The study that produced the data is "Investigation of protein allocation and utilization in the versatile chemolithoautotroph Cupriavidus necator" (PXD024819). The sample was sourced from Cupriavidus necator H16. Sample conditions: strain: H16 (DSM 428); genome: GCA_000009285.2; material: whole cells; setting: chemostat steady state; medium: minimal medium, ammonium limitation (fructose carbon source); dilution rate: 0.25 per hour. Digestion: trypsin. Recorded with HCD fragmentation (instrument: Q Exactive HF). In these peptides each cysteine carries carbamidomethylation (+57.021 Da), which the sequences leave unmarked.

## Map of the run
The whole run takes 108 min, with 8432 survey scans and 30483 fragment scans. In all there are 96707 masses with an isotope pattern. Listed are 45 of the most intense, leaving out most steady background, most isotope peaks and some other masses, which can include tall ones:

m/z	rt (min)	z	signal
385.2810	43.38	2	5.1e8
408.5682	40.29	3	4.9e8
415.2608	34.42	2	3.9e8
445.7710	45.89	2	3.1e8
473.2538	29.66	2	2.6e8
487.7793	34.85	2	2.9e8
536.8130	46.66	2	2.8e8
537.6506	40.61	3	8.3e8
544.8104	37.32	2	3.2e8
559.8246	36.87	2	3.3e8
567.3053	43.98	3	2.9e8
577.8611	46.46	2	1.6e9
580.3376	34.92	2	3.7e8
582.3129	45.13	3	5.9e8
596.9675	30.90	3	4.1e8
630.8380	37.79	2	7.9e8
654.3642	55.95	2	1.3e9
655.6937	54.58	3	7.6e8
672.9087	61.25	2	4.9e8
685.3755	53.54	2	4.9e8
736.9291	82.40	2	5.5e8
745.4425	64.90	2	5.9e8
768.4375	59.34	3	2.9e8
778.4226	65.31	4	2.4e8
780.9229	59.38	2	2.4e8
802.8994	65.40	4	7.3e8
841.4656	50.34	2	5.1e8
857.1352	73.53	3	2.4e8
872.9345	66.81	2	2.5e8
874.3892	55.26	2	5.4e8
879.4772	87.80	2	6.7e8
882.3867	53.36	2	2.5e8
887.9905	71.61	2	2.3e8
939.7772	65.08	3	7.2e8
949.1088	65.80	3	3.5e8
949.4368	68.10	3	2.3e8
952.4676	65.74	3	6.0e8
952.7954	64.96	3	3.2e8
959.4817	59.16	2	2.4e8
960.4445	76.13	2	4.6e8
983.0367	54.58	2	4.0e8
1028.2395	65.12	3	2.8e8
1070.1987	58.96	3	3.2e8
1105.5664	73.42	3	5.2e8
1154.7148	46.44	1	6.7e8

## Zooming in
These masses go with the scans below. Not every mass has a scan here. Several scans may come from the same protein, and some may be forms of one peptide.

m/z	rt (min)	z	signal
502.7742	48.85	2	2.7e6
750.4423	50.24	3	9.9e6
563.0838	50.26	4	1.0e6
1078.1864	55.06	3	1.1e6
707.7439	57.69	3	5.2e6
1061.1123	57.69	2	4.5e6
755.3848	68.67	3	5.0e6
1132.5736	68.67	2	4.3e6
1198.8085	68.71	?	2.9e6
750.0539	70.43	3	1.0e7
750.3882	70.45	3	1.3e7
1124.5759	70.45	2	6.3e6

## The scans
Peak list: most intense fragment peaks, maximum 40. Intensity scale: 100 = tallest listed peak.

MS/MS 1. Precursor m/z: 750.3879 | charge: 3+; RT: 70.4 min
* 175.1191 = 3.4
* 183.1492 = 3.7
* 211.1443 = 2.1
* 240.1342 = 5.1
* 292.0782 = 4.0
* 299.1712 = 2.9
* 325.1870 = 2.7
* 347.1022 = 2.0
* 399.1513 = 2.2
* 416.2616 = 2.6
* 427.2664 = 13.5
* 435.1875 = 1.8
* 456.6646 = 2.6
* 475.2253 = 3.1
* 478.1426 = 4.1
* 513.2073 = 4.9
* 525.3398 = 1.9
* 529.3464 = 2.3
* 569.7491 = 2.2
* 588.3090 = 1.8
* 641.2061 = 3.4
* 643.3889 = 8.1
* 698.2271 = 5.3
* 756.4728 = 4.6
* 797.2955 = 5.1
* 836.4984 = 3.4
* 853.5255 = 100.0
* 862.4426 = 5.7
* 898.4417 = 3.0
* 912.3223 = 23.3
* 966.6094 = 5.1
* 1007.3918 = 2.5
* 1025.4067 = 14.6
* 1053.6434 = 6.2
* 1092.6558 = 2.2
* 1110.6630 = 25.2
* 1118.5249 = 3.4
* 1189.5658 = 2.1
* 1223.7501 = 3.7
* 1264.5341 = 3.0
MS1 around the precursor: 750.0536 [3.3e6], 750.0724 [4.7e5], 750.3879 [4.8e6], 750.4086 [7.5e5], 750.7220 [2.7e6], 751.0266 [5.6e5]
Annotated peaks:
* 175.12 = y1 +R
* 416.26 = y3 +QI
* 529.35 = y4 +L
* 643.39 = y5 +N
* 756.47 = y6 +L
* 853.53 = y7 +P
* 427.27 = y7++
* 966.61 = y8 +L
* 1053.64 = y9 +S
* 1110.66 = y10 +G
* 1223.75 = y11 +L
* 292.08 = b2 +MC
* 478.14 = b4 +AD
* 641.21 = b5 +Y
* 698.23 = b6 +G
* 797.30 = b7 +V
* 912.32 = b8 +D
* 1025.41 = b9 +L
* 836.50 = y7-NH3
* 1092.66 = y10-H2O
* 1007.39 = b9-H2O
* 1264.53 = b12-H2O
* 183.15 = LP-CO internal
* 211.14 = LP internal
* 325.19 = PLN internal
* 347.10 = CAD internal
* 435.19 = DYGV internal
Putative peptide: MCADYGVDLLGSLPLNLQIR with an M+1 precursor (prob. 99%)
From: Iron-sulfur cluster carrier protein (mrp, Q0K7K2)

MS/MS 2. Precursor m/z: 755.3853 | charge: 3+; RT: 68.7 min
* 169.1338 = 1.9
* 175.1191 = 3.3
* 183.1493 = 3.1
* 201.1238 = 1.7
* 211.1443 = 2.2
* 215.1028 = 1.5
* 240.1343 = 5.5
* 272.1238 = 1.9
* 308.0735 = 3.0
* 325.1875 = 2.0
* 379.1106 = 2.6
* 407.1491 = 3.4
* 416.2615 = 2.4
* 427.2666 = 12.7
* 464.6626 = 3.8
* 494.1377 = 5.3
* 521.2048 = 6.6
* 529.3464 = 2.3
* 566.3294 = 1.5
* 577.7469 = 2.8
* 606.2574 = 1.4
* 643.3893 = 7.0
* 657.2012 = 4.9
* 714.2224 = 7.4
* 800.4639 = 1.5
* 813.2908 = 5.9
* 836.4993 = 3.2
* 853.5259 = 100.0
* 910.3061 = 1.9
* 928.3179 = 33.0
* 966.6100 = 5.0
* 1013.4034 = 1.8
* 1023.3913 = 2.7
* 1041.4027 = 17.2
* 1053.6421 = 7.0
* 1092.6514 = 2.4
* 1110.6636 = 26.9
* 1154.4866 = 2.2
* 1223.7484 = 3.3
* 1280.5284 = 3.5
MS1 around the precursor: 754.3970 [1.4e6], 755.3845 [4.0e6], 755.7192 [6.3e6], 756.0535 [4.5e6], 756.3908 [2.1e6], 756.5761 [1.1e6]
Annotated peaks:
* 175.12 = y1 +R
* 416.26 = y3 +QI
* 529.35 = y4 +L
* 643.39 = y5 +N
* 853.53 = y7 +PL
* 427.27 = y7++
* 966.61 = y8 +L
* 1053.64 = y9 +S
* 1110.66 = y10 +G
* 1223.75 = y11 +L
* 308.07 = b2 +M(+15.99)C
* 379.11 = b3 +A
* 494.14 = b4 +D
* 657.20 = b5 +Y
* 714.22 = b6 +G
* 813.29 = b7 +V
* 928.32 = b8 +D
* 1041.40 = b9 +L
* 1154.49 = b10 +L
* 836.50 = y7-NH3
* 1092.65 = y10-H2O
* 910.31 = b8-H2O
* 1023.39 = b9-H2O
* 1280.53 = b12-H2O
* 1013.40 = a9
* 183.15 = LP-CO internal
* 201.12 = SL internal
* 211.14 = LP internal
* 215.10 = VD internal
* 272.12 = GVD internal
* 325.19 = PLN internal
* 566.33 = PLNLQ internal
Putative peptide: M(+15.99)CADYGVDLLGSLPLNLQIR (prob. 99%)
From: Iron-sulfur cluster carrier protein (mrp, Q0K7K2)

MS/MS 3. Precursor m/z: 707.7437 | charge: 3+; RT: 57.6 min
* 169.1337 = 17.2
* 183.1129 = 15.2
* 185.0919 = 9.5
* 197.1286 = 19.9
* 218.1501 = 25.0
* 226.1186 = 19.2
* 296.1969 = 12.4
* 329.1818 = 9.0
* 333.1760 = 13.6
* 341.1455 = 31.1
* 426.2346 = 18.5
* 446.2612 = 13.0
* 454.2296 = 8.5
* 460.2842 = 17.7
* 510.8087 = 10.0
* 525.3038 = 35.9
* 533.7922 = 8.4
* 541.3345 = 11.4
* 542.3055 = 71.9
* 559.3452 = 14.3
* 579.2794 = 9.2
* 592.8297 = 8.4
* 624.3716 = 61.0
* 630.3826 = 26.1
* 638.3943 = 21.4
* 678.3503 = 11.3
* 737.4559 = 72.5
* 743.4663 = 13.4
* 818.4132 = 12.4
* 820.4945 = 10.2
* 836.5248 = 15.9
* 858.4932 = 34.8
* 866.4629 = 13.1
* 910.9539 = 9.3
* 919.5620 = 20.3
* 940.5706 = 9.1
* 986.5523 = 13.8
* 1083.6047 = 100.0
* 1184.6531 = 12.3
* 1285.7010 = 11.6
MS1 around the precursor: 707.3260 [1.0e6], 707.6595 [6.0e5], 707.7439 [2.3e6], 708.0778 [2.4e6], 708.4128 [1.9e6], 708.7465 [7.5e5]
Annotated peaks:
* 218.15 = y2 +AK
* 333.18 = y3 +D
* 446.26 = y4 +L
* 559.35 = y5 +L
* 630.38 = y6 +A
* 743.47 = y7 +I
* 858.49 = y8 +D
* 986.55 = y9 +Q
* 1083.60 = y10 +P
* 542.31 = y10++
* 1184.65 = y11 +T
* 592.83 = y11++
* 1285.70 = y12 +T
* 197.13 = b2 +VP
* 296.20 = b3 +V
* 525.30 = b6 +TGA
* 624.37 = b7 +V
* 737.46 = b8 +I
* 836.52 = b9 +V
* 541.33 = y5-H2O
* 533.79 = y10-NH3++
* 919.56 = b10-H2O
* 169.13 = a2
* 226.12 = PQ internal
* 329.18 = VTGA internal
* 341.15 = PQD internal
* 426.23 = PVTGA internal
* 454.23 = PQDI internal
Putative peptide: VPVTGAVIVTTPQDIALLDAK (prob. 99%)
From: Iron-sulfur cluster carrier protein (mrp, Q0K7K2)

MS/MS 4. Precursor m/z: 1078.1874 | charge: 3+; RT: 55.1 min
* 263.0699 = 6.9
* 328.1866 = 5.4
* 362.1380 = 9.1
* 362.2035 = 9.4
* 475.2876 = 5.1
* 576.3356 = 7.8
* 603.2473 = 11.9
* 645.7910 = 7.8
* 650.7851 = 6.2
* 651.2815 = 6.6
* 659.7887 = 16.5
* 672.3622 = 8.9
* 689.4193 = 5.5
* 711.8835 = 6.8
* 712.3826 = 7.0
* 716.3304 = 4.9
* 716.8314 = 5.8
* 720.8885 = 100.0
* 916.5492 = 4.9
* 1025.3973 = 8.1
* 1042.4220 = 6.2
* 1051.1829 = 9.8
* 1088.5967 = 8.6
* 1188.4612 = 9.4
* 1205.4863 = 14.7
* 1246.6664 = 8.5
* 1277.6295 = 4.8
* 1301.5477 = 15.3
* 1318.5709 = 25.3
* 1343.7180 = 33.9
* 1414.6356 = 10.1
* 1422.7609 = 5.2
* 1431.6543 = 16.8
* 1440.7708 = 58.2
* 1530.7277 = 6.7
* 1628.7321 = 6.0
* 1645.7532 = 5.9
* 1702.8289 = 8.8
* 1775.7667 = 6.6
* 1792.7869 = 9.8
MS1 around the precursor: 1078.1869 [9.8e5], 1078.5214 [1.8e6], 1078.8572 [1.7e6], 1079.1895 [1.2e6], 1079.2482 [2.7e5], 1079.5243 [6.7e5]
Annotated peaks:
* 362.20 = y3 +SQK
* 475.29 = y4 +L
* 576.34 = y5 +T
* 689.42 = y6 +L
* 916.55 = y8 +VQ
* 1088.60 = y10 +GD
* 1246.67 = y12 +GT
* 1343.72 = y13 +P
* 672.36 = y13++
* 1440.77 = y14 +P
* 720.89 = y14++
* 1702.83 = y16 +DM(+15.99)
* 1042.42 = b8
* 1205.49 = b9 +Y
* 603.25 = b9++
* 1318.57 = b10 +L
* 659.79 = b10++
* 1431.65 = b11 +I
* 716.33 = b11++
* 1530.73 = b12 +V
* 1645.75 = b13 +D
* 1792.79 = b14 +M(+15.99)
* 1422.76 = y14-H2O
* 711.88 = y14-H2O++
* 712.38 = y14-NH3++
* 1025.40 = b8-NH3
* 1188.46 = b9-NH3
* 1301.55 = b10-NH3
* 650.79 = b10-H2O++
* 651.28 = b10-NH3++
* 1414.64 = b11-NH3
* 1628.73 = b13-NH3
* 1775.77 = b14-NH3
* 263.07 = DM(+15.99) internal
* 328.19 = IVD internal
* 362.14 = VDM(+15.99) internal
* 716.83 = b11++ isotope
Putative peptide: QTNW(+31.99)HDLDYLIVDM(+15.99)PPGTGDVQLTLSQK (prob. 80%); anything else (prob. 20%)
From: Iron-sulfur cluster carrier protein (mrp, Q0K7K2), if the peptide is right

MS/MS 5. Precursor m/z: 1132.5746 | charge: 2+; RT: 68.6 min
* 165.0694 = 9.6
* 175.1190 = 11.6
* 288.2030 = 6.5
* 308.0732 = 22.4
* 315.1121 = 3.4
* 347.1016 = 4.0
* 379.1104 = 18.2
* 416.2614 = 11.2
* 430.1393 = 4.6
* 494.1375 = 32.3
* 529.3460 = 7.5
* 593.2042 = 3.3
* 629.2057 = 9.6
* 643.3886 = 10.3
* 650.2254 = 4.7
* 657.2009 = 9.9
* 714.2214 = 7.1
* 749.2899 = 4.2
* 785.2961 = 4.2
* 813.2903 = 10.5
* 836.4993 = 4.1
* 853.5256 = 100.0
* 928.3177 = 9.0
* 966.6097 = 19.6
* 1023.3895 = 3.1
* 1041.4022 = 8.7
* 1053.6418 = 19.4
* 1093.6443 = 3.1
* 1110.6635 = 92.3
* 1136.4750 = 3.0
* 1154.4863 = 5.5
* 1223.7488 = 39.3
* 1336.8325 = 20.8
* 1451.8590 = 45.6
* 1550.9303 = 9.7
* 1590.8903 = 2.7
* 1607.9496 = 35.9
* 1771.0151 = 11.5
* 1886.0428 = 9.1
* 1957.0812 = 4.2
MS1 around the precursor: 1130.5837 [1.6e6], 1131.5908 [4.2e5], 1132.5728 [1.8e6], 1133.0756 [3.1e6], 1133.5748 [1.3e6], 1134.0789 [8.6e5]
Same neutral mass as scan 2, in a different charge state and at about the same time. The peaks in common include that scan's y3, y4, y5, y7, y8, y9, y10 and y11.
Annotated peaks:
* 175.12 = y1 +R
* 288.20 = y2 +I
* 416.26 = y3 +Q
* 529.35 = y4 +L
* 643.39 = y5 +N
* 853.53 = y7 +PL
* 966.61 = y8 +L
* 1053.64 = y9 +S
* 1110.66 = y10 +G
* 1223.75 = y11 +L
* 1336.83 = y12 +L
* 1451.86 = y13 +D
* 1550.93 = y14 +V
* 1607.95 = y15 +G
* 1771.02 = y16 +Y
* 1886.04 = y17 +D
* 1957.08 = y18 +A
* 308.07 = b2 +M(+15.99)C
* 379.11 = b3 +A
* 494.14 = b4 +D
* 657.20 = b5 +Y
* 714.22 = b6 +G
* 813.29 = b7 +V
* 928.32 = b8 +D
* 1041.40 = b9 +L
* 1154.49 = b10 +L
* 836.50 = y7-NH3
* 1093.64 = y10-NH3
* 315.11 = b3-CH4SO
* 430.14 = b4-CH4SO
* 593.20 = b5-CH4SO
* 650.23 = b6-CH4SO
* 749.29 = b7-CH4SO
* 1023.39 = b9-H2O
* 1136.48 = b10-H2O
* 629.21 = a5
* 785.30 = a7
* 347.10 = CAD internal
Putative peptide: M(+15.99)CADYGVDLLGSLPLNLQIR (prob. 99%)
From: Iron-sulfur cluster carrier protein (mrp, Q0K7K2)

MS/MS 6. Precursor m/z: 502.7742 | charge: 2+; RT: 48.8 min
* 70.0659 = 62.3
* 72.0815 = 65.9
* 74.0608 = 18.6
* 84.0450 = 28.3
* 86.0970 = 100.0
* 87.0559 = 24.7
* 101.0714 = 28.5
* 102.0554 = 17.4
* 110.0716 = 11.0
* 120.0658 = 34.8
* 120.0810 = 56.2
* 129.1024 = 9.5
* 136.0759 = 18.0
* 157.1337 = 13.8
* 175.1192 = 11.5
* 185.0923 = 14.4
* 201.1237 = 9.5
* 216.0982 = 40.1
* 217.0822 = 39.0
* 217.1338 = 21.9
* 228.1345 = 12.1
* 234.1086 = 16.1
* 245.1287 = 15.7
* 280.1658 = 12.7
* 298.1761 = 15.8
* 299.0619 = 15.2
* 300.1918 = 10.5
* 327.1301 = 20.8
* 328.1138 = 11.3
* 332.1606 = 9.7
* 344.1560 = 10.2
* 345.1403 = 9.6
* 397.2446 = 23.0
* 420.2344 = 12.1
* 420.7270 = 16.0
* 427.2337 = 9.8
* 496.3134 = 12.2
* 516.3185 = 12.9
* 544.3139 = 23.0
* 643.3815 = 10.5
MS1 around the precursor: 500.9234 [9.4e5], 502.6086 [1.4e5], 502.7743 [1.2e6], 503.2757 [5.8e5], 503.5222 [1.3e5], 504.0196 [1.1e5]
Annotated peaks:
* 120.07 = y1 +T
* 234.11 = y2 +N
* 245.13 = b2 +FP
* 332.16 = b3 +S
* 544.31 = b5 +IV
* 643.38 = b6 +V
* 102.06 = y1-H2O
* 216.10 = y2-H2O
* 217.08 = y2-NH3
* 344.16 = y3-H2O
* 345.14 = y3-NH3
* 427.23 = b4-H2O
* 217.13 = a2
* 516.32 = a5
* 185.09 = PS internal
* 201.12 = SI internal
* 228.13 = VQ internal
* 280.17 = PSI-H2O internal
* 298.18 = PSI internal
* 300.19 = SIV internal
* 397.24 = PSIV internal
* 496.31 = PSIVV internal
* 70.07 = Imm-P
* 72.08 = Imm-V
* 74.06 = Imm-T
* 84.05 = Imm-Q-NH3
* 86.10 = Imm-L/I
* 87.06 = Imm-N
* 101.07 = Imm-Q
* 120.08 = Imm-F
Putative peptide: FPSIVVQNT (prob. 99%)
From: Iron-sulfur cluster carrier protein (mrp, Q0K7K2)

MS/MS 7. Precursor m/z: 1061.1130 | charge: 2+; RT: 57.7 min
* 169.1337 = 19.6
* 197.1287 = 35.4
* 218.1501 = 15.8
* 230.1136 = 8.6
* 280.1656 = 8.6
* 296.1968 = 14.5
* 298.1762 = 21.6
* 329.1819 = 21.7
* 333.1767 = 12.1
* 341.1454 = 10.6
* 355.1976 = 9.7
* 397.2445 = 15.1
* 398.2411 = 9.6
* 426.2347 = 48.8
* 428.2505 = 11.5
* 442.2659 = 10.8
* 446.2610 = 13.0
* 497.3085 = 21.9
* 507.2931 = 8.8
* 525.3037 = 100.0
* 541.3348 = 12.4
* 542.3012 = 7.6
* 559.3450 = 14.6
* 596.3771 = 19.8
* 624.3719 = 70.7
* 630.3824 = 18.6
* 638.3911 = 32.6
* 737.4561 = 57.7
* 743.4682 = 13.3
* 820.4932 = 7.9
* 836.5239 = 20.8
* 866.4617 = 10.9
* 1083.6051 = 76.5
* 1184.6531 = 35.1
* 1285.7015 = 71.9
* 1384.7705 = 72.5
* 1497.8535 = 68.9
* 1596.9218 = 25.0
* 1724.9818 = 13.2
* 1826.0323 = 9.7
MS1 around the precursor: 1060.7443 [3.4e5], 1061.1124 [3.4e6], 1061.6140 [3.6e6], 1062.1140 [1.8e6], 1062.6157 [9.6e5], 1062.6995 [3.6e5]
The same neutral mass as scan 3, in a different charge state and at about the same time. Recurring here: scan 3's y4, y5, y6, y7, y10, y10++, y11 and y12.
Annotated peaks:
* 218.15 = y2 +AK
* 333.18 = y3 +D
* 446.26 = y4 +L
* 559.35 = y5 +L
* 630.38 = y6 +A
* 743.47 = y7 +I
* 1083.61 = y10 +PQD
* 542.30 = y10++
* 1184.65 = y11 +T
* 1285.70 = y12 +T
* 1384.77 = y13 +V
* 1497.85 = y14 +I
* 1596.92 = y15 +V
* 1724.98 = y17 +GA
* 1826.03 = y18 +T
* 197.13 = b2 +VP
* 296.20 = b3 +V
* 397.24 = b4 +T
* 525.30 = b6 +GA
* 624.37 = b7 +V
* 737.46 = b8 +I
* 836.52 = b9 +V
* 428.25 = y4-H2O
* 541.33 = y5-H2O
* 507.29 = b6-H2O
* 169.13 = a2
* 497.31 = a6
* 596.38 = a7
* 230.11 = TGA internal
* 280.17 = PVT-H2O internal
* 298.18 = PVT internal
* 329.18 = VTGA internal
* 341.15 = PQD internal
* 355.20 = PVTG internal
* 426.23 = PVTGA internal
Putative peptide: VPVTGAVIVTTPQDIALLDAK (prob. 99%)
From: Iron-sulfur cluster carrier protein (mrp, Q0K7K2)

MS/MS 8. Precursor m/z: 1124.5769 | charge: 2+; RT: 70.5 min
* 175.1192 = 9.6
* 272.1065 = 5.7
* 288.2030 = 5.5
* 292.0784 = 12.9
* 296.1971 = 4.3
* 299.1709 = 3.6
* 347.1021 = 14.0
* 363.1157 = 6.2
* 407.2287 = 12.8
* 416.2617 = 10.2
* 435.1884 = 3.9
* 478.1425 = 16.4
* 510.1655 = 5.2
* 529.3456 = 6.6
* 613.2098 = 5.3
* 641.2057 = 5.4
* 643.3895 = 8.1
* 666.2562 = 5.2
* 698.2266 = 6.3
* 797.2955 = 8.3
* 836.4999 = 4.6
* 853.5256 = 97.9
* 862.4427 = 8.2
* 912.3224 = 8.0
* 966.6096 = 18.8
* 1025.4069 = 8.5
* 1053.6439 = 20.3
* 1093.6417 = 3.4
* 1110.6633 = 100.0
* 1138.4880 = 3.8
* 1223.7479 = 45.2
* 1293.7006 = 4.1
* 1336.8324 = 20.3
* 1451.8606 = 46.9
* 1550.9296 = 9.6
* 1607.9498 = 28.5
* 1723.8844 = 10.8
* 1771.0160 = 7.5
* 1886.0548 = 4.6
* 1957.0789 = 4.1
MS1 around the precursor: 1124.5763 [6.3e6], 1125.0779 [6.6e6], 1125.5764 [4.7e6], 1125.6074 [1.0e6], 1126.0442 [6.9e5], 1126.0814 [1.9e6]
Against scan 2, this peptide measures about 15.99 Da lighter. The peaks in common include that scan's y3, y4, y5, y7, y8, y9, y10 and y11. Moved by the same mass: that scan's b2 to 292.08, b3 to 363.12, b4 to 478.14, b5 to 641.21, b6 to 698.23.
Annotated peaks:
* 175.12 = y1 +R
* 288.20 = y2 +I
* 416.26 = y3 +Q
* 529.35 = y4 +L
* 643.39 = y5 +N
* 853.53 = y7 +PL
* 966.61 = y8 +L
* 1053.64 = y9 +S
* 1110.66 = y10 +G
* 1223.75 = y11 +L
* 1336.83 = y12 +L
* 1451.86 = y13 +D
* 1550.93 = y14 +V
* 1607.95 = y15 +G
* 1771.02 = y16 +Y
* 1886.05 = y17 +D
* 1957.08 = y18 +A
* 292.08 = b2 +MC
* 363.12 = b3 +A
* 478.14 = b4 +D
* 641.21 = b5 +Y
* 698.23 = b6 +G
* 797.30 = b7 +V
* 912.32 = b8 +D
* 1025.41 = b9 +L
* 1138.49 = b10 +L
* 836.50 = y7-NH3
* 1093.64 = y10-NH3
* 613.21 = a5
* 347.10 = CAD internal
* 435.19 = DYGV internal
* 510.17 = CADY internal
Putative peptide: MCADYGVDLLGSLPLNLQIR (prob. 99%)
From: Iron-sulfur cluster carrier protein (mrp, Q0K7K2)

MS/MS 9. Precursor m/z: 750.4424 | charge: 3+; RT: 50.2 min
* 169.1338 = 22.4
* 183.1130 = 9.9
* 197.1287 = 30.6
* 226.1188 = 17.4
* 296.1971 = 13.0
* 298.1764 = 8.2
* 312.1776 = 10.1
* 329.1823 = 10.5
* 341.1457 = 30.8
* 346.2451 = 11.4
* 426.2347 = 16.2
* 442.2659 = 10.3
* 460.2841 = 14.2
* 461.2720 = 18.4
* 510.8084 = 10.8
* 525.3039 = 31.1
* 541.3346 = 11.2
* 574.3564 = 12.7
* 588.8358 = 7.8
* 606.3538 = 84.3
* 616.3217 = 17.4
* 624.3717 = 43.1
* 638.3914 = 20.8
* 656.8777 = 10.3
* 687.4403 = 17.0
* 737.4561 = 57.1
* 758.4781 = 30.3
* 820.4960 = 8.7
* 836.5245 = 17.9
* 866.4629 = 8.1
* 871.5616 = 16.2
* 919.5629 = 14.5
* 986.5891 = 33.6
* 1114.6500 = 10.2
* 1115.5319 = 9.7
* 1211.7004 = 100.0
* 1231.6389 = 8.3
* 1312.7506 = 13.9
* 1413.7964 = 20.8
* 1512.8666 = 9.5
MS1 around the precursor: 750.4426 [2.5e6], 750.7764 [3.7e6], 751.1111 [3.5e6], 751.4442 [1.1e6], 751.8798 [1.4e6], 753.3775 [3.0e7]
Relative to scan 7, this peptide measures about 128.09 Da heavier. Recurring here: that scan's b2, b3, b6, b7, b8 and b9. Shifted by that mass: scan 7's y2 to 346.25 (y3 here), y3 to 461.27 (y4 here), y4 to 574.36 (y5 here), y5 to 687.44 (y6 here), y6 to 758.48 (y7 here).
Annotated peaks:
* 346.25 = y3 +AKK
* 461.27 = y4 +D
* 574.36 = y5 +L
* 687.44 = y6 +L
* 758.48 = y7 +A
* 871.56 = y8 +I
* 986.59 = y9 +D
* 1114.65 = y10 +Q
* 1211.70 = y11 +P
* 606.35 = y11++
* 1312.75 = y12 +T
* 656.88 = y12++
* 1413.80 = y13 +T
* 1512.87 = y14 +V
* 197.13 = b2 +VP
* 296.20 = b3 +V
* 525.30 = b6 +TGA
* 624.37 = b7 +V
* 737.46 = b8 +I
* 836.52 = b9 +V
* 919.56 = b10-H2O
* 169.13 = a2
* 226.12 = PQ internal
* 298.18 = PVT internal
* 329.18 = VTGA internal
* 341.15 = PQD internal
* 426.23 = PVTGA internal
Putative peptide: VPVTGAVIVTTPQDIALLDAKK (prob. 95%)
From: Iron-sulfur cluster carrier protein (mrp, Q0K7K2)

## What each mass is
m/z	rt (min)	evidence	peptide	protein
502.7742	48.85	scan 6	FPSIVVQNT	mrp
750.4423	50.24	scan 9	VPVTGAVIVTTPQDIALLDAKK	mrp
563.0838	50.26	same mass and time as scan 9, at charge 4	VPVTGAVIVTTPQDIALLDAKK	mrp
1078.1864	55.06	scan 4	QTNW(+31.99)HDLDYLIVDM(+15.99)PPGTGDVQLTLSQK (uncertain)	mrp, if the peptide is right
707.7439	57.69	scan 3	VPVTGAVIVTTPQDIALLDAK	mrp
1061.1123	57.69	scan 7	VPVTGAVIVTTPQDIALLDAK	mrp
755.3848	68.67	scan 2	M(+15.99)CADYGVDLLGSLPLNLQIR	mrp
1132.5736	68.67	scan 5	M(+15.99)CADYGVDLLGSLPLNLQIR	mrp
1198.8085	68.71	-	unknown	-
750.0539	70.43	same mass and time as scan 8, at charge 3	MCADYGVDLLGSLPLNLQIR	mrp
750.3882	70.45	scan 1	MCADYGVDLLGSLPLNLQIR with an M+1 precursor	mrp
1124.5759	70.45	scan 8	MCADYGVDLLGSLPLNLQIR	mrp

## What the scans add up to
- Scans 1, 2, 3, 5, 6, 7, 8 and 9: 4 peptides of Iron-sulfur cluster carrier protein (mrp, Q0K7K2). These scans cover residues 228-249, 291-310 and 354-362 of its 362 residues. Scan 4 may belong here too.